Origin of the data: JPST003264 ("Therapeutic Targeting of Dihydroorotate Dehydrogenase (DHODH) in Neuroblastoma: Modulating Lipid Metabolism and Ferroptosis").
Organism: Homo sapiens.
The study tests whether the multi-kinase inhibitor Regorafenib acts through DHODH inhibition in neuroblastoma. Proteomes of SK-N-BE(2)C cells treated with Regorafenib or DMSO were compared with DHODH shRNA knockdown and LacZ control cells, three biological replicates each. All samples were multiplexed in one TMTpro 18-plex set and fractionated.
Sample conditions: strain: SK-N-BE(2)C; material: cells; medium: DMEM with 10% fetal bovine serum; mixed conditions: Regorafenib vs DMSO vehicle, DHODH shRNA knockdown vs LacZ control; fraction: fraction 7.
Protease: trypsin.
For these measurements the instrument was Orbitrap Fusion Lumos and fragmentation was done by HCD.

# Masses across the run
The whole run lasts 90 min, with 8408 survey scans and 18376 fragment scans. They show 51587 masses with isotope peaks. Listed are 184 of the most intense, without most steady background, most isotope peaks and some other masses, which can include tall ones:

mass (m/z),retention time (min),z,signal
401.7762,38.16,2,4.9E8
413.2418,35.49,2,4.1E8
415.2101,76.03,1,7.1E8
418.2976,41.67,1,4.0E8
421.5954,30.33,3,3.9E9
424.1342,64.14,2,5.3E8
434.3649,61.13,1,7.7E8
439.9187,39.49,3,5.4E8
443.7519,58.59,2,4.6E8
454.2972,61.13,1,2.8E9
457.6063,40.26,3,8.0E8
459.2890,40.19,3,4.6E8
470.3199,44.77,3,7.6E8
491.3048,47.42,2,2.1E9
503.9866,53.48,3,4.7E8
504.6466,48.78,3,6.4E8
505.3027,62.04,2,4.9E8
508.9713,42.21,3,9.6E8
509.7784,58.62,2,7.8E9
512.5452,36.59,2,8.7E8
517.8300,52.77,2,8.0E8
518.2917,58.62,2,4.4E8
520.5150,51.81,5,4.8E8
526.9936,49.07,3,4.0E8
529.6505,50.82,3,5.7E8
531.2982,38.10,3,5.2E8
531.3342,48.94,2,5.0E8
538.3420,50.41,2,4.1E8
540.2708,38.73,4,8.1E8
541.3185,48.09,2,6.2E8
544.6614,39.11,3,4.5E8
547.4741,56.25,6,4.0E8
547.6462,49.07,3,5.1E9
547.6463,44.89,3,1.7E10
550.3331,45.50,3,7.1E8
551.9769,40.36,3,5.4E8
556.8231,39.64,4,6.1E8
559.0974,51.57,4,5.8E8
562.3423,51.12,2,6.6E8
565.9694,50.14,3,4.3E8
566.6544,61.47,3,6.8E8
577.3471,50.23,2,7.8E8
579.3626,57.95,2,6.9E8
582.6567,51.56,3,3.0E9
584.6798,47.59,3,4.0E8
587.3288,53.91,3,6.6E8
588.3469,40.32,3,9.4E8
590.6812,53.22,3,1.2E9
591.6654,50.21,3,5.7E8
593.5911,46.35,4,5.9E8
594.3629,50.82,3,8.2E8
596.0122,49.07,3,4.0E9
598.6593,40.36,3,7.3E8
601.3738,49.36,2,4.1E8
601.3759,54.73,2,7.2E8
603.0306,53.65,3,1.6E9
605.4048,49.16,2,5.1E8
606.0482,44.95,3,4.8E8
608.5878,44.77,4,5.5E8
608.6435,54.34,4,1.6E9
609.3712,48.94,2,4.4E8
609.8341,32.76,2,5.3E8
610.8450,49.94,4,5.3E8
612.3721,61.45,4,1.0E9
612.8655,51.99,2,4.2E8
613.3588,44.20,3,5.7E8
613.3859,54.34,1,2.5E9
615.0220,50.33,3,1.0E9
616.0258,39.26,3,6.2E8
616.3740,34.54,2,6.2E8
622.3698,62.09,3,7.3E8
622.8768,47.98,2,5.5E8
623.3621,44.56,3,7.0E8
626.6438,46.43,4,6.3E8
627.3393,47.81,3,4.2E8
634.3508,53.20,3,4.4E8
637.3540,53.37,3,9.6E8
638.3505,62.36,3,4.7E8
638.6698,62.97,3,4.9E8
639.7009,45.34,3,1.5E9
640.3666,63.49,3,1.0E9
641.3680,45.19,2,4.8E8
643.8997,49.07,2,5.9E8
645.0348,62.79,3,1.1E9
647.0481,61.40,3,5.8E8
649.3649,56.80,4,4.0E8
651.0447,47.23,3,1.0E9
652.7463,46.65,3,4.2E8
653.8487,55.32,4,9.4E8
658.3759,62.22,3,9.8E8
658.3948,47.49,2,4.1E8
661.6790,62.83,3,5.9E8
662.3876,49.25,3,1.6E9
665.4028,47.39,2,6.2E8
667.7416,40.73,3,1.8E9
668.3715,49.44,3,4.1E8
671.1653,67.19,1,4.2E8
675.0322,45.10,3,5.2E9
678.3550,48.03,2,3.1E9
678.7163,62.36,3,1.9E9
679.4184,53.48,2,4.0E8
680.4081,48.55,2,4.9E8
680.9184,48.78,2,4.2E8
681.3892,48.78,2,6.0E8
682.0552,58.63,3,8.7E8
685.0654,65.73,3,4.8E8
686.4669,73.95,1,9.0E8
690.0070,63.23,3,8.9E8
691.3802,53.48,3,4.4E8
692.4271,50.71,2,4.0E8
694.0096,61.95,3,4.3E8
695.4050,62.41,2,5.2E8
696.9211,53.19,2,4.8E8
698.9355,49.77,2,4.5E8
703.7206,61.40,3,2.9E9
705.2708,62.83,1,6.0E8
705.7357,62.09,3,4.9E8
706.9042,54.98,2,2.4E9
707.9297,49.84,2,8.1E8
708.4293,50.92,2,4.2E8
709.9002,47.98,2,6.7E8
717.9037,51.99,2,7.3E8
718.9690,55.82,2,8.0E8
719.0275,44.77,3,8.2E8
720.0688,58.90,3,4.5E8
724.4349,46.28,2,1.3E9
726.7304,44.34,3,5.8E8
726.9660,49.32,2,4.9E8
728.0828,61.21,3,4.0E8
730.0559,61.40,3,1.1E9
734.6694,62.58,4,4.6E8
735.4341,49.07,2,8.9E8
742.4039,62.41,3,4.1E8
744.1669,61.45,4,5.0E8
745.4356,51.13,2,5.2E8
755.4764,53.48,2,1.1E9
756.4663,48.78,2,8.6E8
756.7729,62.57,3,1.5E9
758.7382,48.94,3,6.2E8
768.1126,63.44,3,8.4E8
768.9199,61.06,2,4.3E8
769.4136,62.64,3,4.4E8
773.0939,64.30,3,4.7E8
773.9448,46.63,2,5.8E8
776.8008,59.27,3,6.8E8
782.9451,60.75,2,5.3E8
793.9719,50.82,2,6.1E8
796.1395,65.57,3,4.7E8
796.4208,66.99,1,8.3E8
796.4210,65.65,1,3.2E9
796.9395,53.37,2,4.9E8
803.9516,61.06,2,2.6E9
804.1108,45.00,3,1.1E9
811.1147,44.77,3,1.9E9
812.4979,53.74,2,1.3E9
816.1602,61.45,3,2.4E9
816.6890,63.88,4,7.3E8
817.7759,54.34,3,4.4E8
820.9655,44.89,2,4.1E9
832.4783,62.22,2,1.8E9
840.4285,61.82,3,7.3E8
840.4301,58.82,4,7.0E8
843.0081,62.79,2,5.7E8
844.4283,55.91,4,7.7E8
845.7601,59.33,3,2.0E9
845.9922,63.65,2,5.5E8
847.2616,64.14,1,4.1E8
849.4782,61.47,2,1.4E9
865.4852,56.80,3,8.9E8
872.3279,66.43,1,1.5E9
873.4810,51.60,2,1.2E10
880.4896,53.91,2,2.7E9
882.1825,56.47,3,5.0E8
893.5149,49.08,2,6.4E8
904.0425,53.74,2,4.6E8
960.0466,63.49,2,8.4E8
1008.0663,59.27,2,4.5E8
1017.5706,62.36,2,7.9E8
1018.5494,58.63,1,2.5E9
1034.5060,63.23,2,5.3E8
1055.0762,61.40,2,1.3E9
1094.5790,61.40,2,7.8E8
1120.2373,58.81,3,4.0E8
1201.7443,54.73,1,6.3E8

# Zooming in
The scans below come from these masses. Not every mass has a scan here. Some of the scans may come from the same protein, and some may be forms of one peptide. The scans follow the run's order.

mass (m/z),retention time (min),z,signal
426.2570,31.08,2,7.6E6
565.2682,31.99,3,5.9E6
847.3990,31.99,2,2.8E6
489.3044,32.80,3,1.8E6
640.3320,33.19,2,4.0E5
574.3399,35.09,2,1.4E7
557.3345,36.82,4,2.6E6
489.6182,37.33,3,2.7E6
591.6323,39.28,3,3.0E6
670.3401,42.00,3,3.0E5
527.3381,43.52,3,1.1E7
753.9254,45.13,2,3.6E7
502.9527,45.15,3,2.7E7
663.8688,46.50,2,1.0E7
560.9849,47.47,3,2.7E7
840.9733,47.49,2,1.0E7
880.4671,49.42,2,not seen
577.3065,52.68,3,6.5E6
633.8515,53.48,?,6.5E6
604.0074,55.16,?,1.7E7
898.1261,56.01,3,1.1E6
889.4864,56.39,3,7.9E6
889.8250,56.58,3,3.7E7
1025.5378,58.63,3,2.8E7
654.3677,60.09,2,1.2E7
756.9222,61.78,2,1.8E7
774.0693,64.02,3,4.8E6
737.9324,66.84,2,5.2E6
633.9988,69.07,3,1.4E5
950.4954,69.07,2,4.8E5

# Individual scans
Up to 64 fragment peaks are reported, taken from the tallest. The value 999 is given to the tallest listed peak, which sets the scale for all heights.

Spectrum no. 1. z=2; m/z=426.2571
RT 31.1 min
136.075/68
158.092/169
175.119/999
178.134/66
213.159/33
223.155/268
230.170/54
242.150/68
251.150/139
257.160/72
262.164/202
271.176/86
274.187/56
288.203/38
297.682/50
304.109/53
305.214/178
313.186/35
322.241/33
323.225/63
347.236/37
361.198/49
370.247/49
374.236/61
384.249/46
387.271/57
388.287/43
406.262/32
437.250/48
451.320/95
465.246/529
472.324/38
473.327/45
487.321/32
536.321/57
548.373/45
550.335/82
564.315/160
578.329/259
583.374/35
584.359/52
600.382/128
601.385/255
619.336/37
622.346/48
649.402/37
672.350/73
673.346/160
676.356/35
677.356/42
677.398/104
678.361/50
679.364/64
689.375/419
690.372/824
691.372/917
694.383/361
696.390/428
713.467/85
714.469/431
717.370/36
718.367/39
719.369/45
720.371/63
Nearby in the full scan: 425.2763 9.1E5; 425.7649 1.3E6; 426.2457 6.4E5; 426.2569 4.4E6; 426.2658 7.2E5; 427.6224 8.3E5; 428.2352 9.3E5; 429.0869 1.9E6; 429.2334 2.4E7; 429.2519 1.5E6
Fragment assignments: -
Likeliest peptide: unidentified

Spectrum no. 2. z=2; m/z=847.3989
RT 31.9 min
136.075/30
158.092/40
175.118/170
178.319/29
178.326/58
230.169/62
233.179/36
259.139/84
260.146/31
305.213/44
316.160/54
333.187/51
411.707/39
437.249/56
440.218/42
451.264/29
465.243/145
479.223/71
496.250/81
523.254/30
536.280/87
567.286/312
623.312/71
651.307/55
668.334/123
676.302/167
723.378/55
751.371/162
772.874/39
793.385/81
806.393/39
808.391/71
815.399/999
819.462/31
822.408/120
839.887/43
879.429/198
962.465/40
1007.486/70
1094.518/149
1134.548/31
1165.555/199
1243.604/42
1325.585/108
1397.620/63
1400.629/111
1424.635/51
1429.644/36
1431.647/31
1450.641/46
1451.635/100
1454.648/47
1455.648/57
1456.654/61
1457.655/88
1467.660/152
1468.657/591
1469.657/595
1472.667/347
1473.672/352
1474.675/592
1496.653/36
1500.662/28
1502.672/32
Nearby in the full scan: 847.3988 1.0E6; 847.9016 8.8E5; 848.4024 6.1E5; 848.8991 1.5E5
Fragment assignments: 815.399 precursor-CH4SO++ | 567.286 y5 | 1165.555 y12-CH4SO | 879.429 b6 | 175.118 y1 | 751.371 b4 | 1094.518 y11-CH4SO | 465.243 b1 | 668.334 y6 | 822.408 b5 | 1400.629 b11-H2O | 536.280 b2 | 259.139 y2-NH3 | 496.250 y4 | 623.312 b3 | 808.391 y8-CH4SO | 479.223 y4-NH3 | 1007.486 y10-CH4SO | 437.249 a1 | 651.307 y6-NH3 | 723.378 a4 | 316.160 y3-NH3 | 333.187 y3 | 305.213 whole tag | 962.465 b7-CH4SO | 158.092 y1-NH3 | 1134.548 b9-CH4SO | 136.075 imm Y
Likeliest peptide: [TMTpro]-C[Carbamidomethyl]ASQAGM[Oxidation]TAYGTR
Match confidence: 0.99
Also possible: none close

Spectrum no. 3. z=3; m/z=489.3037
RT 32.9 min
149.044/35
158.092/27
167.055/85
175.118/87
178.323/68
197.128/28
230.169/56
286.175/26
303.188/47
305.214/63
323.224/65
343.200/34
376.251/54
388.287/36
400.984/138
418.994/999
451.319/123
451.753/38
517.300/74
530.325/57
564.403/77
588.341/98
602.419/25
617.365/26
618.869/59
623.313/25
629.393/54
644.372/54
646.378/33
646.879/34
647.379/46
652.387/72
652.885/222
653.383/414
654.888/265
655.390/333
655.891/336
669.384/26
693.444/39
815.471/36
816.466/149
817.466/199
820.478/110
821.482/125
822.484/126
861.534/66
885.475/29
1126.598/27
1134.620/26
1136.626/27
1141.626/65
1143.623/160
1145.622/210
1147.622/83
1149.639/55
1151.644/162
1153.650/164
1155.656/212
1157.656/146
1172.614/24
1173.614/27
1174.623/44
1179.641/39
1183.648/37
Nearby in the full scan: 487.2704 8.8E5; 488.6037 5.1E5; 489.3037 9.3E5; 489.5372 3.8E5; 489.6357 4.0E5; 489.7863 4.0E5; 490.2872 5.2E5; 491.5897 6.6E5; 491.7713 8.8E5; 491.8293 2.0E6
Fragment assignments: 451.319 y1 | 588.341 b3-NH3 | 564.403 y2 | 861.534 y5 | 305.214 whole tag | 303.188 b3++ | 693.444 y3 | 451.753 b6++ | 343.200 b4-NH3++ | 885.475 b6-NH3
Likeliest peptide: [TMTpro]-SGRPAELK[TMTpro]
Match confidence: 0.90
Also possible: none close

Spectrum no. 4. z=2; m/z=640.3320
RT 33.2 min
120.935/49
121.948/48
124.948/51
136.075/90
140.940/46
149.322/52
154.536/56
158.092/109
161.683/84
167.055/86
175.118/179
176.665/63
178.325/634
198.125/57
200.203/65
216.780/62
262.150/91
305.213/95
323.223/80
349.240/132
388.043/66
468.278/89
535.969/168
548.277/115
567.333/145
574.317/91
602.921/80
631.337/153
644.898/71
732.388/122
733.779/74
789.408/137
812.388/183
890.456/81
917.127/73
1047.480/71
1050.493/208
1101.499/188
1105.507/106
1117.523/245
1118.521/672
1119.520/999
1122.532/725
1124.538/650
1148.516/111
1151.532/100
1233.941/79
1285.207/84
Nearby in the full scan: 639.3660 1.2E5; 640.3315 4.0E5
Fragment assignments: 812.388 y7 | 175.118 y1 | 631.337 b2 | 789.408 b4 | 732.388 b3 | 548.277 y5 | 158.092 y1-NH3 | 305.213 whole tag | 262.150 y2 | 136.075 imm Y | 468.278 b1 | 890.456 b5
Likeliest peptide: [TMTpro]-YYTGTQSR
Match confidence: 0.99
Also possible: none close

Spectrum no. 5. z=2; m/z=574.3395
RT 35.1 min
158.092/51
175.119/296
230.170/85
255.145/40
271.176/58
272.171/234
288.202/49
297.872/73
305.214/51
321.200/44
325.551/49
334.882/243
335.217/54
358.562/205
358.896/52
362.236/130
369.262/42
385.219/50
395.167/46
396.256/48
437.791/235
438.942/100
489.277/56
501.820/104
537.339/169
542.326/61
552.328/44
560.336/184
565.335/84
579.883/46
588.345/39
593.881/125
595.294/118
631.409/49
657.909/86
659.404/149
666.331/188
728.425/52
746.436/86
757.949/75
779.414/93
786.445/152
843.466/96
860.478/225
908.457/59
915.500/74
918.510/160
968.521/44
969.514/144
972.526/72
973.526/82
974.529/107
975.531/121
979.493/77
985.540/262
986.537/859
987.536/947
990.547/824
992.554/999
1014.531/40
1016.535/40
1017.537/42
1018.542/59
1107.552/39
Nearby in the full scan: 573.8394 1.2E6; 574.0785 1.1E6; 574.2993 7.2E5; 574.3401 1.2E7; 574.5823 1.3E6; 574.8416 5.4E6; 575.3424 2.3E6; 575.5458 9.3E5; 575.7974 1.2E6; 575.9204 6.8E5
Fragment assignments: 175.119 y1 | 860.478 b6 | 560.336 b3 | 786.445 y7 | 659.404 b4 | 362.236 b1 | 746.436 b5 | 565.335 precursor-H2O++ | 542.326 b3-H2O | 271.176 y2-NH3 | 489.277 y4 | 728.425 b5-H2O | 305.214 whole tag | 158.092 y1-NH3 | 385.219 y3-NH3 | 631.409 a4 | 288.202 y2 | 588.345 y5
Likeliest peptide: [TMTpro]-GPTVSNIR
Match confidence: 0.99
Also possible: none close

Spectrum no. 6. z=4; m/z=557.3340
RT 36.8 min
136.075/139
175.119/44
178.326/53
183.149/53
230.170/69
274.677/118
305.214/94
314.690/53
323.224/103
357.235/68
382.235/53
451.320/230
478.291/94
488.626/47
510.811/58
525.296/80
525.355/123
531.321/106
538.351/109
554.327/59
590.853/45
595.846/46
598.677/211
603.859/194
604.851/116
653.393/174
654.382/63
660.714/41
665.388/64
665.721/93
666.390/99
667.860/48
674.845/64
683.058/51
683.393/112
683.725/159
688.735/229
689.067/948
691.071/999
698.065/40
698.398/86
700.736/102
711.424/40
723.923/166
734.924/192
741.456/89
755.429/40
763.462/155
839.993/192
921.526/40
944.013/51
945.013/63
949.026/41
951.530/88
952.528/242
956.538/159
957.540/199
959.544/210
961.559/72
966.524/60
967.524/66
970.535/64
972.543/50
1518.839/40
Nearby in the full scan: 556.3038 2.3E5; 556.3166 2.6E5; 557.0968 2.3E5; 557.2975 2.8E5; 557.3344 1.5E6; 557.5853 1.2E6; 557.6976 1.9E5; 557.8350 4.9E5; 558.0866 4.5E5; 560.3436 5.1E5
Fragment assignments: 451.320 y1 | 603.859 y8++ | 839.993 y12++ | 734.924 y10++ | 653.393 y9++ | 723.923 b10-NH3++ | 763.462 y4 | 136.075 imm Y | 274.677 b2++ | 604.851 b8++ | 538.351 y2 | 531.321 b2-NH3 | 305.214 whole tag | 741.456 b4-NH3 | 654.382 b9++ | 554.327 b7++ | 510.811 b6++ | 382.235 y4++ | 314.690 b3-NH3++ | 488.626 b10+++ | 595.846 b8-H2O++
Likeliest peptide: [TMTpro]-SRPIYVSTVRPQSK[TMTpro]
Match confidence: 0.99
Also possible: none close

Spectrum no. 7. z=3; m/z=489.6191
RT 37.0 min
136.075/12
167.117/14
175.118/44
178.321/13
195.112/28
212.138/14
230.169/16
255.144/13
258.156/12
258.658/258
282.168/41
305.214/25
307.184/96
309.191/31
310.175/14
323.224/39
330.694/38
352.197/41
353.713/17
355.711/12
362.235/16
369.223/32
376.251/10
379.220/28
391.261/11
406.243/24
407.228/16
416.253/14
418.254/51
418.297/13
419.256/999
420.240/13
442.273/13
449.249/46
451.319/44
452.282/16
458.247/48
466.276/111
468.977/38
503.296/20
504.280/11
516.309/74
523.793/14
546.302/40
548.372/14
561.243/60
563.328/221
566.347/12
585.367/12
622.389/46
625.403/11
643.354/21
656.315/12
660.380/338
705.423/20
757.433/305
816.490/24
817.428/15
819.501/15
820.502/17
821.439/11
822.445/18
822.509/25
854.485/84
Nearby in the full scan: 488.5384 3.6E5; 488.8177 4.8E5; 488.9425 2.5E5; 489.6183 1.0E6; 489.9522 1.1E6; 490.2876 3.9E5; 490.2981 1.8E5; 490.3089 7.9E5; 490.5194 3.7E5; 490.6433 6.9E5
Fragment assignments: 419.256 b2 | 660.380 y6 | 757.433 y7 | 563.328 y5 | 466.276 y4 | 854.485 y8 | 516.309 b3 | 449.249 y4-NH3 | 175.118 y1 | 282.168 y5++ | 352.197 y3-NH3 | 546.302 y5-NH3 | 330.694 y6++ | 369.223 y3 | 379.220 y7++ | 195.112 int(PP) | 305.214 whole tag | 643.354 y6-NH3 | 362.235 b1 | 167.117 int(PP-CO) | 255.144 y2-NH3 | 391.261 a2
Likeliest peptide: [TMTpro]-GGPPPPPPPPPR
Match confidence: 0.99
Also possible: none close

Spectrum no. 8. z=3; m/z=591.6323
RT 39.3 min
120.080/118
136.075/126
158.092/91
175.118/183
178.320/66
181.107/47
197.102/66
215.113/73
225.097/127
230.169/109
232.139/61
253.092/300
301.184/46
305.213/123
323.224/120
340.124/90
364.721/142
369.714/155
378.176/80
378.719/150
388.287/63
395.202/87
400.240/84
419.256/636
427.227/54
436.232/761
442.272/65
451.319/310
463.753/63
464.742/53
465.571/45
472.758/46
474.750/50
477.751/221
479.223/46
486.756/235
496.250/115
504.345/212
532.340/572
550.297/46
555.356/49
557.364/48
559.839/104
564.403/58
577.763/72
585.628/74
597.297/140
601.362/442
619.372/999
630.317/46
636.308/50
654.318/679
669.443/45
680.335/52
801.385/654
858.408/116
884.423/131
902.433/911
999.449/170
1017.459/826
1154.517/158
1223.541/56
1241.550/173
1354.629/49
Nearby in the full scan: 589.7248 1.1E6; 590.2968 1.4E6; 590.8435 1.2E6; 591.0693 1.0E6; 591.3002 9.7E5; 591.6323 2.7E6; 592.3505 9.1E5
Fragment assignments: 619.372 b3 | 902.433 y8 | 1017.459 y9 | 436.232 b5++ | 654.318 y6 | 801.385 y7 | 419.256 b1 | 532.340 b2 | 601.362 b3-H2O | 253.092 int(HD) | 486.756 b6++ | 477.751 b6-H2O++ | 504.345 a2 | 175.118 y1 | 1241.550 y11 | 999.449 y9-H2O | 1154.517 y10 | 369.714 b4-H2O++ | 378.719 b4++ | 597.297 y5 | 884.423 y8-H2O | 225.097 int(SH) | 136.075 imm Y | 305.213 whole tag | 120.080 imm F | 496.250 y4 | 158.092 y1-NH3 | 340.124 int(SHD) | 395.202 y3 | 378.176 y3-NH3 | 585.628 precursor-H2O+++ | 215.113 y2-NH3 | 577.763 y10++ | 197.102 int(SH-CO) | 232.139 y2 | 1223.541 y11-H2O | 427.227 b5-H2O++ | 636.308 y6-H2O | 1354.629 y12 | 630.317 b9-H2O++ | 479.223 y4-NH3
Likeliest peptide: [TMTpro]-NISHDTFGTTYGR
Match confidence: 0.99
Also possible: none close

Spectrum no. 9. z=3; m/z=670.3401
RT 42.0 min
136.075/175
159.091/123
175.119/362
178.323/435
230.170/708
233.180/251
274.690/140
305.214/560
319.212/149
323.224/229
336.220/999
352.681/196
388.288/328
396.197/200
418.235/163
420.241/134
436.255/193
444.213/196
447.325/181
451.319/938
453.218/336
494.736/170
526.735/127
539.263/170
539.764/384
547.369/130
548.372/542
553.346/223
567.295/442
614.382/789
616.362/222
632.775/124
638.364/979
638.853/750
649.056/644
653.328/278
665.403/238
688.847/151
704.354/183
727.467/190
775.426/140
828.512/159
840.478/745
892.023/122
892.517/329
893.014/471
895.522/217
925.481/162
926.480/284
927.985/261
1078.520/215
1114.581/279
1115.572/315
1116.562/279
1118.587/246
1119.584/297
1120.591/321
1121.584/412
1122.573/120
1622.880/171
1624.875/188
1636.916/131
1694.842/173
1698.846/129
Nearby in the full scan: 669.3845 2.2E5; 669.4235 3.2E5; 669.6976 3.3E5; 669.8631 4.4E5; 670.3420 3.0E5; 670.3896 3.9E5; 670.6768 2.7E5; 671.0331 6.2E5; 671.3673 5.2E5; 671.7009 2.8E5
Fragment assignments: 451.319 y1 | 614.382 y2 | 305.214 whole tag | 567.295 b2 | 453.218 b5++ | 396.197 b4++ | 444.213 b5-H2O++ | 352.681 b3++ | 436.255 b1 | 727.467 y3 | 704.354 b3 | 136.075 imm Y | 828.512 y4 | 526.735 b6++ | 632.775 b8-H2O++
Likeliest peptide: [TMTpro]-MMHSNM[Oxidation]ETLYK[TMTpro]
Match confidence: 0.99
Also possible: none close

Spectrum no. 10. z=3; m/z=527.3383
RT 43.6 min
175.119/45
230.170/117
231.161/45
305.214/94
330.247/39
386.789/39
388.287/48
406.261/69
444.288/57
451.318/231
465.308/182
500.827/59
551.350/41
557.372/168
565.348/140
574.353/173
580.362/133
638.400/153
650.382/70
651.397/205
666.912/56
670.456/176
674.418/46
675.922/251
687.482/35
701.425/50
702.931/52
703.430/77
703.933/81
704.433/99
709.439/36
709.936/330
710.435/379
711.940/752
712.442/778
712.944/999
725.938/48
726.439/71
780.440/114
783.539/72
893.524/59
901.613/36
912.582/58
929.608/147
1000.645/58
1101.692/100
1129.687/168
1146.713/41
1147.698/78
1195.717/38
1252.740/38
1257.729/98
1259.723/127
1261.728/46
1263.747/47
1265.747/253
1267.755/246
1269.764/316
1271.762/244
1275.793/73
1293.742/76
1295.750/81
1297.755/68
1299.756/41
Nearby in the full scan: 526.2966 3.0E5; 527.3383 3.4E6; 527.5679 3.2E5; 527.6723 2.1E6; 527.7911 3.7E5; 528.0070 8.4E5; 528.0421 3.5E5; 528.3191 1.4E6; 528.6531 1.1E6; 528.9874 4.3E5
Fragment assignments: 451.318 y1 | 651.397 y3 | 465.308 b5++ | 670.456 b3-NH3 | 557.372 b2-NH3 | 1129.687 b7 | 929.608 b5 | 565.348 b7++ | 580.362 y2 | 780.440 y4 | 1101.692 a7 | 305.214 whole tag | 783.539 b4-NH3 | 500.827 b6++ | 893.524 y5 | 912.582 b5-NH3 | 1000.645 b6 | 231.161 b1++ | 551.350 y7-H2O++ | 901.613 a5 | 687.482 b3
Likeliest peptide: [TMTpro]-RIILEAEK[TMTpro]
Match confidence: 0.98
Also possible: none close

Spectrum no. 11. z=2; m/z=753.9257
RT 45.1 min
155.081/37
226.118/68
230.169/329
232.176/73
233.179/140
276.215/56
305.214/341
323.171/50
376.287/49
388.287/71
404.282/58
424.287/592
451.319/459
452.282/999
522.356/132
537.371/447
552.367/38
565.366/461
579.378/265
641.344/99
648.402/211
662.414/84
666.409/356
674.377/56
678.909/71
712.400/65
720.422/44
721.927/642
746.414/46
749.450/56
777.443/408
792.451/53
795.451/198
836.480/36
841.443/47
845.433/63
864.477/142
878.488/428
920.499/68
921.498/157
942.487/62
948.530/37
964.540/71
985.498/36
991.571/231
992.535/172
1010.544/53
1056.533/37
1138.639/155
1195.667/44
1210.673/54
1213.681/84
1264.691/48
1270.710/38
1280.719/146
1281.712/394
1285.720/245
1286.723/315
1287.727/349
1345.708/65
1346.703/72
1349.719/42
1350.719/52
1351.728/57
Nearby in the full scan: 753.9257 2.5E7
Fragment assignments: 452.282 b1 | 721.927 precursor-CH4SO++ | 424.287 a1 | 565.366 b2 | 451.319 y1 | 537.371 a2 | 878.488 y6-CH4SO | 777.443 y5-H2O | 666.409 y4 | 305.214 whole tag | 579.378 y3 | 991.571 y7-CH4SO | 648.402 y4-H2O | 795.451 y5 | 992.535 b7-CH4SO | 921.498 b6-CH4SO | 864.477 b5-CH4SO | 522.356 y2 | 712.400 b3 | 942.487 y6 | 841.443 b4 | 1056.533 b7 | 985.498 b6
Likeliest peptide: [TMTpro]-FIM[Oxidation]ESGAK[TMTpro]
Match confidence: 0.99
Also possible: none close

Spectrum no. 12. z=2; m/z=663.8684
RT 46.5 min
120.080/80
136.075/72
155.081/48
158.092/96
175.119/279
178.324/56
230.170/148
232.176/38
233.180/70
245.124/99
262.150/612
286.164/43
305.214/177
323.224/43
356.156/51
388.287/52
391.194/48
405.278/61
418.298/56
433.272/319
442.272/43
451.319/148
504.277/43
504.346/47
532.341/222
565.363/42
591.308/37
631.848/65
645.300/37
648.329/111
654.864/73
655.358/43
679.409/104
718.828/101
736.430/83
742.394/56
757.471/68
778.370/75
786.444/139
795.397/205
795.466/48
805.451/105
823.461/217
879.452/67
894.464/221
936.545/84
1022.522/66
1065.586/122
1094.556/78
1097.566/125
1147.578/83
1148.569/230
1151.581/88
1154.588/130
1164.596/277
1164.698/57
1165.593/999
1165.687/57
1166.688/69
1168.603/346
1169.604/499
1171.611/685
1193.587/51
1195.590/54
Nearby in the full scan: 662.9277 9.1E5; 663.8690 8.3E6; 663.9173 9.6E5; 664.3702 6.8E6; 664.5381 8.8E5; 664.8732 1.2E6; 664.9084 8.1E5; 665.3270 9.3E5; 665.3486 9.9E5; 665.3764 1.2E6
Fragment assignments: 262.150 y2 | 433.272 b1 | 175.119 y1 | 532.341 b2 | 894.464 y8 | 823.461 b5 | 795.397 y7 | 305.214 whole tag | 1065.586 b7 | 648.329 y6 | 805.451 b5-H2O | 679.409 b3 | 245.124 y2-NH3 | 158.092 y1-NH3 | 936.545 b6 | 736.430 b4 | 120.080 imm F | 778.370 y7-NH3 | 654.864 precursor-H2O++ | 405.278 a1 | 391.194 y3 | 795.466 a5 | 504.346 a2 | 655.358 precursor-NH3++ | 504.277 y4 | 591.308 y5
Likeliest peptide: [TMTpro]-QVFGSLESR
Match confidence: 0.99
Also possible: none close

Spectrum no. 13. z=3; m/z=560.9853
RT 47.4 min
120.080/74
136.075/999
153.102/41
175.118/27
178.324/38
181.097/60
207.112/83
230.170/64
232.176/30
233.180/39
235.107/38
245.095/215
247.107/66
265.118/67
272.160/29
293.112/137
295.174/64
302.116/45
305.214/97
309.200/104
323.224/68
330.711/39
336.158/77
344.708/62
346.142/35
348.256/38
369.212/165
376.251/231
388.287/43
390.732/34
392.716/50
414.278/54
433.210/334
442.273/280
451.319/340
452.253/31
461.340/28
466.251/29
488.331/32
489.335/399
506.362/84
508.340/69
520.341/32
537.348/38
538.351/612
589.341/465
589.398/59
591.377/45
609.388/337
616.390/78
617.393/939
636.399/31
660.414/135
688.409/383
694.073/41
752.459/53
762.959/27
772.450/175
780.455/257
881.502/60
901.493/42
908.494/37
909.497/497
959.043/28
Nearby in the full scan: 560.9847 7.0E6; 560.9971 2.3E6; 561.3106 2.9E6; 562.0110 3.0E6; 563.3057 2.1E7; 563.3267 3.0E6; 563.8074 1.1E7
Fragment assignments: 136.075 imm Y | 617.393 b3 | 538.351 y2 | 909.497 b5 | 489.335 b2 | 451.319 y1 | 609.388 y3 | 780.455 b4 | 376.251 b1 | 772.450 y4 | 293.112 int(YE) | 305.214 whole tag | 207.112 int(YA-CO) | 265.118 int(YE-CO) | 881.502 a5 | 589.398 a3 | 752.459 a4 | 591.377 y3-H2O | 901.493 y5 | 348.256 a1 | 235.107 int(YA) | 520.341 y2-H2O | 461.340 a2
Likeliest peptide: [TMTpro]-ALQYEYASK[TMTpro]
Match confidence: 0.99
Also possible: none close

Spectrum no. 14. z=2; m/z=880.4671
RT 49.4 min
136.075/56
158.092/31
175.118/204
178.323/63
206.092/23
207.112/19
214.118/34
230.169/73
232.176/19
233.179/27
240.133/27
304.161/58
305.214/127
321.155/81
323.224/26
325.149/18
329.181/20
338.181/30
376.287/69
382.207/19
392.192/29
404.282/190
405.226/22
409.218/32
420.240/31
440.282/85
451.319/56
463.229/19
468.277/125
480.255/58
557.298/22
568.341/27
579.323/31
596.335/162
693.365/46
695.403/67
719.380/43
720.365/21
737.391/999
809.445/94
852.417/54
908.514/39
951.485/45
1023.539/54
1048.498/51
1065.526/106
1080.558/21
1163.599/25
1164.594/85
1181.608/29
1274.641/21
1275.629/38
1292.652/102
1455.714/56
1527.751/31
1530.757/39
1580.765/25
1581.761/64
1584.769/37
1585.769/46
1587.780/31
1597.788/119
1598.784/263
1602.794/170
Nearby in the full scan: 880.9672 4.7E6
Fragment assignments: 737.391 y7 | 175.118 y1 | 596.335 b2 | 305.214 whole tag | 468.277 b1 | 1065.526 y10 | 1292.652 y12 | 809.445 b4 | 440.282 a1 | 1164.594 y11 | 321.155 y2-NH3 | 695.403 b3 | 480.255 y4 | 136.075 imm Y | 1023.539 b6 | 852.417 y8 | 1048.498 y10-NH3 | 951.485 y9 | 719.380 y7-H2O | 908.514 b5 | 1275.629 y12-NH3 | 214.118 int(VN) | 409.218 y3 | 579.323 y5 | 158.092 y1-NH3 | 338.181 y2 | 392.192 y3-NH3 | 1181.608 b8 | 568.341 a2 | 1163.599 b8-H2O | 720.365 y7-NH3 | 1274.641 y12-H2O | 1080.558 b7 | 329.181 int(GTVA) | 463.229 y4-NH3
Likeliest peptide: [TMTpro]-YQVNVDGTVAAYR
Match confidence: 0.99
Also possible: none close

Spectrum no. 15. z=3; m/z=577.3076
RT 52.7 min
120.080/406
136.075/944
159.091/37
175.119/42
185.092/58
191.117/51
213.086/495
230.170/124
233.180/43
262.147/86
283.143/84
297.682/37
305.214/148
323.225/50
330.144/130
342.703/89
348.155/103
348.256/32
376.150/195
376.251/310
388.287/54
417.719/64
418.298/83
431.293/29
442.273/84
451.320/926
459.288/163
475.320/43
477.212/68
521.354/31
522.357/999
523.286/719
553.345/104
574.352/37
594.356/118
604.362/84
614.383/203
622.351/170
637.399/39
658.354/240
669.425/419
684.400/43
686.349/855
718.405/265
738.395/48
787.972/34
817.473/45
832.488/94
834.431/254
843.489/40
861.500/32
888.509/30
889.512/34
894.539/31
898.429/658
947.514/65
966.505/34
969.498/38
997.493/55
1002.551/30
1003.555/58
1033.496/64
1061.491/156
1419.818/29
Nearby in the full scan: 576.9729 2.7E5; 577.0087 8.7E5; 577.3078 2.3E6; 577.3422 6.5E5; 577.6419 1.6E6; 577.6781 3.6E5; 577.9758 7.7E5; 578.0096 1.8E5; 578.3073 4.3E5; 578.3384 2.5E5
Fragment assignments: 522.357 y2 | 136.075 imm Y | 451.320 y1 | 686.349 b3 | 523.286 b2 | 898.429 b5 | 213.086 int(PD) | 669.425 y3 | 120.080 imm F | 376.251 b1 | 834.431 b5-CH4SO | 658.354 a3 | 376.150 int(YPD) | 622.351 b3-CH4SO | 459.288 b2-CH4SO | 1061.491 b6 | 305.214 whole tag | 832.488 y4 | 947.514 y5 | 1033.496 a6 | 185.092 int(PD-CO) | 997.493 b6-CH4SO | 348.256 a1
Likeliest peptide: [TMTpro]-AM[Oxidation]YPDYFAK[TMTpro]
Match confidence: 0.99
Also possible: none close

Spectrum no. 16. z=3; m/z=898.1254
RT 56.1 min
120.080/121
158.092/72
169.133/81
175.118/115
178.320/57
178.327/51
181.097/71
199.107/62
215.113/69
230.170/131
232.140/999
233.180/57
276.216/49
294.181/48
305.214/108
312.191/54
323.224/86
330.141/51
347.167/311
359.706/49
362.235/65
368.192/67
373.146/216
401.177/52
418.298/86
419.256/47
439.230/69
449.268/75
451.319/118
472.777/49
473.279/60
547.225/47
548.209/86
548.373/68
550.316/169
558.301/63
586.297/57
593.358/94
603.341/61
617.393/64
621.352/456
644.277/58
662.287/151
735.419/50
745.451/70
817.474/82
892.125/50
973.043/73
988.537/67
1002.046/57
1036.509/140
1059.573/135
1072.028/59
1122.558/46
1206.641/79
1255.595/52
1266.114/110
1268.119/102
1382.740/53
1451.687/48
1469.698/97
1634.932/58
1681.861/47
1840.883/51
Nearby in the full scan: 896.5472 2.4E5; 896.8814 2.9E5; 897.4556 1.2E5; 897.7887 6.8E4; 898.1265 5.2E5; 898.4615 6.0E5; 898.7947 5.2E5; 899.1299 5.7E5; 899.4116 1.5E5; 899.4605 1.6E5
Fragment assignments: 232.140 y2 | 621.352 b4 | 347.167 y3 | 550.316 b3 | 662.287 y5 | 1036.509 y19++ | 1059.573 b10 | 120.080 imm F | 175.118 y1 | 305.214 whole tag | 1469.698 y12-NH3 | 593.358 a4 | 548.209 y4-NH3 | 817.474 b6 | 1206.641 b11 | 449.268 b2 | 158.092 y1-NH3 | 181.097 int(PT-H2O) | 439.230 int(PVGGGA) | 215.113 y2-NH3 | 368.192 int(PVGGG) | 988.537 b9 | 362.235 b1 | 199.107 int(PT) | 603.341 b4-H2O | 1072.028 y20++ | 644.277 y5-H2O | 312.191 int(PTI) | 330.141 y3-NH3 | 892.125 precursor-H2O+++ | 294.181 int(PTI-H2O) | 547.225 y4-H2O | 1122.558 y21++
Likeliest peptide: [TMTpro]-GSTAPVGGGAFPTIVEREPW[Dioxidation]DGR
Match confidence: 0.90
Also possible: none close

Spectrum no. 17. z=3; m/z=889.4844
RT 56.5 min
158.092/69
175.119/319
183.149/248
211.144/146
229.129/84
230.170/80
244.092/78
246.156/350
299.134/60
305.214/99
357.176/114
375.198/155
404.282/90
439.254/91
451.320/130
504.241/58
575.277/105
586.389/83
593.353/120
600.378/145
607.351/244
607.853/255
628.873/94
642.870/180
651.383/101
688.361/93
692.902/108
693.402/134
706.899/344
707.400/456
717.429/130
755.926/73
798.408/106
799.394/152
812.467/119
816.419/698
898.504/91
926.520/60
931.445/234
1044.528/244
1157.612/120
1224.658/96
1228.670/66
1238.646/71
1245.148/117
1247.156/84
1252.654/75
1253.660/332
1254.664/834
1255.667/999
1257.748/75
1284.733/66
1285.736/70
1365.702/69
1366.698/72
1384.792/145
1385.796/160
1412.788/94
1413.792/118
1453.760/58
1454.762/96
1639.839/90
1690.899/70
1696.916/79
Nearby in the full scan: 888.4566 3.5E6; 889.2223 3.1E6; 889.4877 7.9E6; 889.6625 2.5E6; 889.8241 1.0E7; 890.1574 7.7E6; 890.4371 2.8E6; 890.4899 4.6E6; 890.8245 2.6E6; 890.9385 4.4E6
Fragment assignments: 1255.667 y11 isotope | 1254.664 y11 | 816.419 y7 | 707.400 b11++ isotope | 246.156 y2 | 706.899 b11++ | 175.119 y1 | 607.853 b9++ isotope | 183.149 int(PI-CO) | 1044.528 y9 | 607.351 b9++ | 931.445 y8 | 642.870 b10++ | 1385.796 a11 isotope | 375.198 y3 | 799.394 y7-NH3 | 211.144 int(PI) | 1384.792 a11 | 600.378 b3-NH3 | 1157.612 y10 | 1413.792 b11 isotope | 357.176 int(IDQ) | 798.408 y7-H2O | 575.277 y5 | 305.214 whole tag | 1454.762 y13 isotope | 1412.788 b11 | 688.361 y6 | 898.504 b6-NH3 | 439.254 int(PIID) | 404.282 b1 | 229.129 y2-NH3 | 244.092 int(DQ) | 1366.698 y12-NH3 isotope | 1285.736 b10 isotope | 158.092 y1-NH3 | 1365.702 y12-NH3 | 1284.733 b10 | 299.134 int(PSN) | 504.241 y4 | 1453.760 y13
Likeliest peptide: [TMTpro]-VGRPSNIGQAQPIIDQLAEEAR
Match confidence: 0.99
Also possible: none close

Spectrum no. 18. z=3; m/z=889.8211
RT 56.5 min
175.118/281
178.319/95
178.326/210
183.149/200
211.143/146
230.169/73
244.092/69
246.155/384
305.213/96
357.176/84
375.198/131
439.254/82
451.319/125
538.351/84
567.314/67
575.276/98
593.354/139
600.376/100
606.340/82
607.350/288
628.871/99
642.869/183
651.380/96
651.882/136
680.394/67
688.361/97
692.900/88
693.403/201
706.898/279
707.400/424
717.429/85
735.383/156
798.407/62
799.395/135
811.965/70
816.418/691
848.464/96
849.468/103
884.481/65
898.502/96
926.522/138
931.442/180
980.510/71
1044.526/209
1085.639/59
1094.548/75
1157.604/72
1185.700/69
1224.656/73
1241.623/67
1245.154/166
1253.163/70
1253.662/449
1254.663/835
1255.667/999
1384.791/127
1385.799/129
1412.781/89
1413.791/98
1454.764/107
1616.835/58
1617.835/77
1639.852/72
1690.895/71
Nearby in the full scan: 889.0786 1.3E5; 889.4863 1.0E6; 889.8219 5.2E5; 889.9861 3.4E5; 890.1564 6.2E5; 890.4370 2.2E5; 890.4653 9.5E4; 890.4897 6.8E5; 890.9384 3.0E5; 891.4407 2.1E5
Fragment assignments: 1255.667 y11 isotope | 1254.663 y11 | 816.418 y7 | 707.400 b11++ isotope | 246.155 y2 | 607.350 b9++ | 175.118 y1 | 706.898 b11++ | 1044.526 y9 | 183.149 int(PI-CO) | 642.869 b10++ | 931.442 y8 | 211.143 int(PI) | 799.395 y7-NH3 | 375.198 y3 | 1385.799 a11 isotope | 1384.791 a11 | 600.376 b3-NH3 | 1413.791 b11 isotope | 575.276 y5 | 688.361 y6 | 305.213 whole tag | 898.502 b6-NH3 | 1412.781 b11 | 357.176 int(IDQ) | 439.254 int(PIID) | 1157.604 y10 | 811.965 b13++ | 244.092 int(DQ) | 680.394 int(PIIDQL) | 567.314 int(PIIDQ) | 798.407 y7-H2O | 1085.639 b8
Likeliest peptide: [TMTpro]-VGRPSNIGQAQPIIDQLAEEAR picked at isotope +1
Match confidence: 0.90
Also possible: none close

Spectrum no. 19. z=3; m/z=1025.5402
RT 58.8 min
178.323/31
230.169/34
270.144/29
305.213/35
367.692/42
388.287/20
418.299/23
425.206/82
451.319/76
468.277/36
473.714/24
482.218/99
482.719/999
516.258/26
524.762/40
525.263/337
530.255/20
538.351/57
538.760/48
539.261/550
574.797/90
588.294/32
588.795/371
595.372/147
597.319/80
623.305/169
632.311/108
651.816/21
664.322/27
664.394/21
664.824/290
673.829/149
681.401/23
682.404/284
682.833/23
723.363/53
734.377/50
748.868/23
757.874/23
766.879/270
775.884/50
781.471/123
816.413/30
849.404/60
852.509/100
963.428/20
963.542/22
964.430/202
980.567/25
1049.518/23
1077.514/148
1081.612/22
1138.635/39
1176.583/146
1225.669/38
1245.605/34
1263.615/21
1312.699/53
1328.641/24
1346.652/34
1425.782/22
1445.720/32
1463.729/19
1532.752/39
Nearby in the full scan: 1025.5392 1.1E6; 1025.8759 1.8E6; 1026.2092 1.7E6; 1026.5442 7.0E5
Fragment assignments: 482.719 b5++ | 539.261 b6++ | 588.795 b7++ | 682.404 y4 | 766.879 b11-H2O++ | 964.430 b5 | 623.305 b8-H2O++ | 673.829 b9-H2O++ | 1077.514 b6 | 595.372 y3 | 1176.583 b7 | 781.471 y5 | 632.311 b8++ | 852.509 y6 | 425.206 b4++ | 597.319 b2 | 451.319 y1 | 849.404 b4 | 538.351 y2 | 723.363 b10-H2O++ | 1312.699 y11 | 734.377 b3 | 775.884 b11++ | 367.692 b3++ | 1138.635 y9 | 1532.752 b11-H2O | 1225.669 y10 | 468.277 b1 | 305.213 whole tag | 1346.652 b9-H2O | 1245.605 b8-H2O | 1445.720 b10-H2O | 816.413 b12-H2O++ | 980.567 y7 | 473.714 b5-H2O++ | 1049.518 a6 | 682.833 b9++ | 1081.612 y8 | 1425.782 y12 | 963.542 y7-NH3 | 664.394 y4-H2O | 1263.615 b8 | 530.255 b6-H2O++ | 1463.729 b10
Likeliest peptide: [TMTpro]-YEHDDIVSTVSVLSSGTQAVSGSK[TMTpro]
Match confidence: 0.99
Also possible: none close

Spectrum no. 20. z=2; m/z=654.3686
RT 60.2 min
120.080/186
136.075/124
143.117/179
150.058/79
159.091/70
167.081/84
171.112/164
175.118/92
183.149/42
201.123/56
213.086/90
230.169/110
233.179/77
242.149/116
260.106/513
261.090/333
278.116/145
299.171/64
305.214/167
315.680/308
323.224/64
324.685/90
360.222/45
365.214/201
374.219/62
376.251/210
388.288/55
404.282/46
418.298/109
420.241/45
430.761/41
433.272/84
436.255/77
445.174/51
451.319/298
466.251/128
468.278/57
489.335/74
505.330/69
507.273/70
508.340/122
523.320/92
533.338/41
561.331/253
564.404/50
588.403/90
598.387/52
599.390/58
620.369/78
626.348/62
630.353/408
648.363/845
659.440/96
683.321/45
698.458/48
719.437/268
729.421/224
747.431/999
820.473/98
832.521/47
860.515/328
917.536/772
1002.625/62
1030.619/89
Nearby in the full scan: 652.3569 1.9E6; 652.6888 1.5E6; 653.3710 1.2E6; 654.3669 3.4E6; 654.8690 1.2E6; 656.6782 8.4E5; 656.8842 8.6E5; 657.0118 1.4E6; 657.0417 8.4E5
Fragment assignments: 747.431 b5 | 648.363 b4 | 917.536 b7 | 260.106 y2-H2O | 630.353 b4-H2O | 261.090 y2-NH3 | 860.515 b6 | 719.437 a5 | 561.331 b3 | 729.421 b5-H2O | 376.251 b1 | 143.117 int(IG-CO) | 305.214 whole tag | 171.112 int(IG) | 278.116 y2 | 242.149 int(LQ) | 1030.619 b8 | 433.272 b2 | 150.058 y1 | 620.369 a4 | 299.171 int(GLQ) | 1002.625 a8 | 832.521 a6 | 533.338 a3
Likeliest peptide: [TMTpro]-AGQSVIGLQM
Match confidence: 0.99
Also possible: none close

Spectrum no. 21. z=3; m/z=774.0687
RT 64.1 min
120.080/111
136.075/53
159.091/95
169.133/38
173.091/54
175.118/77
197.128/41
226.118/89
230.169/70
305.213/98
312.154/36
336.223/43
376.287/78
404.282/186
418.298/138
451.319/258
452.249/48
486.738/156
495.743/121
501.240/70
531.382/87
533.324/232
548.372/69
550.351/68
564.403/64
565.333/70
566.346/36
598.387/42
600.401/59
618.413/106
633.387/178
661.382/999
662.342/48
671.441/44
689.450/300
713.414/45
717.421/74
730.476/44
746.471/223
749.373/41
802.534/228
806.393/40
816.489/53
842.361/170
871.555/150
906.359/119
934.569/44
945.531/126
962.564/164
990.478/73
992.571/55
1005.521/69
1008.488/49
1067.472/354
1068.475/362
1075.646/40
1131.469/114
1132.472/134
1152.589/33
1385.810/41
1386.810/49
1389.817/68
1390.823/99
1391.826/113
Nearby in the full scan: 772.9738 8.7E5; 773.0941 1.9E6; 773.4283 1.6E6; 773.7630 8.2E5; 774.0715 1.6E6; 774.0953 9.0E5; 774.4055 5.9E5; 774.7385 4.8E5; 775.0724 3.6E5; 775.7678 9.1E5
Fragment assignments: 1068.475 y9-CH4SO isotope | 1067.472 y9-CH4SO | 689.450 b4 | 802.534 b5 | 842.361 y7-CH4SO | 962.564 b6 | 418.298 b1 | 1132.472 y9 isotope | 906.359 y7 | 1131.469 y9 | 618.413 b3 | 305.213 whole tag | 531.382 b2 | 175.118 y1 | 501.240 y4-CH4SO | 600.401 b3-H2O | 934.569 a6 | 671.441 b4-H2O | 1075.646 b7
Likeliest peptide: [TMTpro]-LLSALC[Carbamidomethyl]ILPQPEDM[Oxidation]NER picked at isotope +1
Match confidence: 0.95
Also possible: none close

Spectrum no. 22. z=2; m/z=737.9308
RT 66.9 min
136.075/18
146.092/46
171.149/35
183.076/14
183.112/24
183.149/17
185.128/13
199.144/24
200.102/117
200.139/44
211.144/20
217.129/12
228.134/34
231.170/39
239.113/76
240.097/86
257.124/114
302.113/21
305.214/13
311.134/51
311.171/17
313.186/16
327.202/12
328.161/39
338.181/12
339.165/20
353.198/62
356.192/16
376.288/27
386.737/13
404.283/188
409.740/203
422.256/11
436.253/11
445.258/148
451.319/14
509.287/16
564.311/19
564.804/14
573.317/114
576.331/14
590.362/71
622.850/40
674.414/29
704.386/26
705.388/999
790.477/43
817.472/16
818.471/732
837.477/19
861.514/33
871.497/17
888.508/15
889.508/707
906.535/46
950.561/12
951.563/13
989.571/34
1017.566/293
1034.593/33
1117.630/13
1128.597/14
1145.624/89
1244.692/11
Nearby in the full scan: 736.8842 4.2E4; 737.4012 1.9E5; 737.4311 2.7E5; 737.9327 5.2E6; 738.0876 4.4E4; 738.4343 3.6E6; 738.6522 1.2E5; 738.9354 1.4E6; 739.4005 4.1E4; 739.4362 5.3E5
Fragment assignments: 705.388 b3 | 818.471 b4 | 889.508 b5 | 1017.566 b6 | 404.283 b1 | 200.102 int(AQ) | 257.124 int(QQ) | 1145.624 b7 | 590.362 b2 | 200.139 int(QV-CO) | 790.477 a4 | 231.170 y2 | 328.161 int(AQQ) | 171.149 int(VV-CO) | 989.571 a6 | 228.134 int(QV) | 861.514 a5 | 376.288 a1 | 199.144 int(VV) | 302.113 int(WD) | 871.497 b5-H2O | 356.192 int(QQV) | 313.186 int(LAQ) | 1128.597 b7-NH3 | 305.214 whole tag | 1117.630 a7 | 185.128 int(LA) | 327.202 int(QVV) | 1244.692 b8
Likeliest peptide: [TMTpro]-VWDLAQQVVL
Match confidence: 0.99
Also possible: none close

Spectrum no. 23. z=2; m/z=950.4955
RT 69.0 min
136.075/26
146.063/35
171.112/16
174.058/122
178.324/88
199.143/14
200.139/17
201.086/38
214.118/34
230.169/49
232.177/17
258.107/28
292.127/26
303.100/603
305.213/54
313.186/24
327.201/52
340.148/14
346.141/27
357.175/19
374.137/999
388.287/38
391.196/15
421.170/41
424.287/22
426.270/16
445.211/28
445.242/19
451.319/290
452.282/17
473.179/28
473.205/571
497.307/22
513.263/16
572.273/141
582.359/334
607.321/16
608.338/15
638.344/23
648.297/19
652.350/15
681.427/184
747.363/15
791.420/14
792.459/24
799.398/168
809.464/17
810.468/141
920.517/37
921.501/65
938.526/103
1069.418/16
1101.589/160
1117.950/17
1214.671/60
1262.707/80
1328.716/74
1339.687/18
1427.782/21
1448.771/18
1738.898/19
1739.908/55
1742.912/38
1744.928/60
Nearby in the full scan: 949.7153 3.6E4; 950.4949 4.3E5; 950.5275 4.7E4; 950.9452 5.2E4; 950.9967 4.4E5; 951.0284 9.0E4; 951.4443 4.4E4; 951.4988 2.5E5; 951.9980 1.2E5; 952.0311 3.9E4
Fragment assignments: 374.137 b3 | 303.100 b2 | 473.205 b4 | 582.359 y2 | 451.319 y1 | 681.427 y3 | 799.398 b7 | 1101.589 y6 | 572.273 b5 | 810.468 y4 | 174.058 b1 | 938.526 y5 | 1328.716 y8 | 921.501 y5-NH3 | 1214.671 y7 | 305.213 whole tag | 327.201 int(VNL) | 421.170 int(YQE) | 201.086 int(EA) | 920.517 y5-H2O | 146.063 a1 | 214.118 int(VN) | 258.107 int(QE) | 445.211 a4 | 346.141 a3 | 292.127 int(YQ) | 136.075 imm Y | 792.459 y4-H2O | 313.186 int(VVN) | 1427.782 y9 | 357.175 int(QEV) | 171.112 int(AV) | 426.270 int(VVNL) | 391.196 int(NLY) | 199.143 int(VV)
Likeliest peptide: [Acetyl]-MEAVVNLYQEVMK[TMTpro]
Match confidence: 0.99
Also possible: none close

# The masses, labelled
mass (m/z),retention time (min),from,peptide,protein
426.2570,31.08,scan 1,unlabelled,-
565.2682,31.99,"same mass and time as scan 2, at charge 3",[TMTpro]-C[Carbamidomethyl]ASQAGM[Oxidation]TAYGTR,CNN3
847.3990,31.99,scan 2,[TMTpro]-C[Carbamidomethyl]ASQAGM[Oxidation]TAYGTR,CNN3
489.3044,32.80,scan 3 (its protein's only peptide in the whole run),[TMTpro]-SGRPAELK[TMTpro],CAMSAP1 (rests on one peptide)
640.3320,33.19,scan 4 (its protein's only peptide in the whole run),[TMTpro]-YYTGTQSR,ADGRL1 (rests on one peptide)
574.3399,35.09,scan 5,[TMTpro]-GPTVSNIR,RPF2
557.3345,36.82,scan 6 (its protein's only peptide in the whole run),[TMTpro]-SRPIYVSTVRPQSK[TMTpro],CACHD1 (rests on one peptide)
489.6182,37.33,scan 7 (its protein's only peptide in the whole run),[TMTpro]-GGPPPPPPPPPR,MLLT1 (rests on one peptide)
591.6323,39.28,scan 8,[TMTpro]-NISHDTFGTTYGR,RPF2
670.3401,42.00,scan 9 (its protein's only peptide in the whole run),[TMTpro]-MMHSNM[Oxidation]ETLYK[TMTpro],DIAPH1 (rests on one peptide)
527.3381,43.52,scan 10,[TMTpro]-RIILEAEK[TMTpro],RHEB
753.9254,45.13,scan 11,[TMTpro]-FIM[Oxidation]ESGAK[TMTpro],RPS3
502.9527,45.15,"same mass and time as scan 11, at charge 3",[TMTpro]-FIM[Oxidation]ESGAK[TMTpro],RPS3
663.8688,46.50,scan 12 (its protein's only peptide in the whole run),[TMTpro]-QVFGSLESR,PNMA2 (rests on one peptide)
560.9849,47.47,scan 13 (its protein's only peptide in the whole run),[TMTpro]-ALQYEYASK[TMTpro],HSDL1 (rests on one peptide)
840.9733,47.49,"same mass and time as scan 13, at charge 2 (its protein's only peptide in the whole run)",[TMTpro]-ALQYEYASK[TMTpro],HSDL1 (rests on one peptide)
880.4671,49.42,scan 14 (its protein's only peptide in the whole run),[TMTpro]-YQVNVDGTVAAYR,POGLUT3 (rests on one peptide)
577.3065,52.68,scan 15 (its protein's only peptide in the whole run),[TMTpro]-AM[Oxidation]YPDYFAK[TMTpro],NDUFB9 (rests on one peptide)
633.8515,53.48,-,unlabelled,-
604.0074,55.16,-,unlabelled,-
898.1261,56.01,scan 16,[TMTpro]-GSTAPVGGGAFPTIVEREPW[Dioxidation]DGR,PDIA6
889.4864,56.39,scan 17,[TMTpro]-VGRPSNIGQAQPIIDQLAEEAR,PUF60
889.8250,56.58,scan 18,[TMTpro]-VGRPSNIGQAQPIIDQLAEEAR picked at isotope +1,PUF60
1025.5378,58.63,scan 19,[TMTpro]-YEHDDIVSTVSVLSSGTQAVSGSK[TMTpro],WDR77
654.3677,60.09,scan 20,[TMTpro]-AGQSVIGLQM,CNN3
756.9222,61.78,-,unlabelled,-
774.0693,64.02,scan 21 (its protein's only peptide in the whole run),[TMTpro]-LLSALC[Carbamidomethyl]ILPQPEDM[Oxidation]NER picked at isotope +1,DIAPH1 (rests on one peptide)
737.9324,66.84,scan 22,[TMTpro]-VWDLAQQVVL,WDR77
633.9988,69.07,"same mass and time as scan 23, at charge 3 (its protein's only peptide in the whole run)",[Acetyl]-MEAVVNLYQEVMK[TMTpro],ELOVL1 (rests on one peptide)
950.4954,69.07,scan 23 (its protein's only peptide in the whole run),[Acetyl]-MEAVVNLYQEVMK[TMTpro],ELOVL1 (rests on one peptide)

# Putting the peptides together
- Scans 2 and 20: 2 peptides of Calponin-3 (CNN3, Q15417). These scans cover residues 159-168 and 173-185 of its 329 residues.
- Scans 5 and 8: 2 peptides of Ribosome production factor 2 homolog (RPF2, Q9H7B2). These scans cover residues 169-176 and 253-265 of its 306 residues.
- Scans 9 and 21: 2 peptides of Protein diaphanous homolog 1 (DIAPH1, O60610). These scans cover residues 262-278 and 1106-1116 of its 1272 residues.
- Scans 19 and 22: 2 peptides of Methylosome protein WDR77 (WDR77, Q9BQA1). These scans cover residues 122-145 and 151-160 of its 342 residues.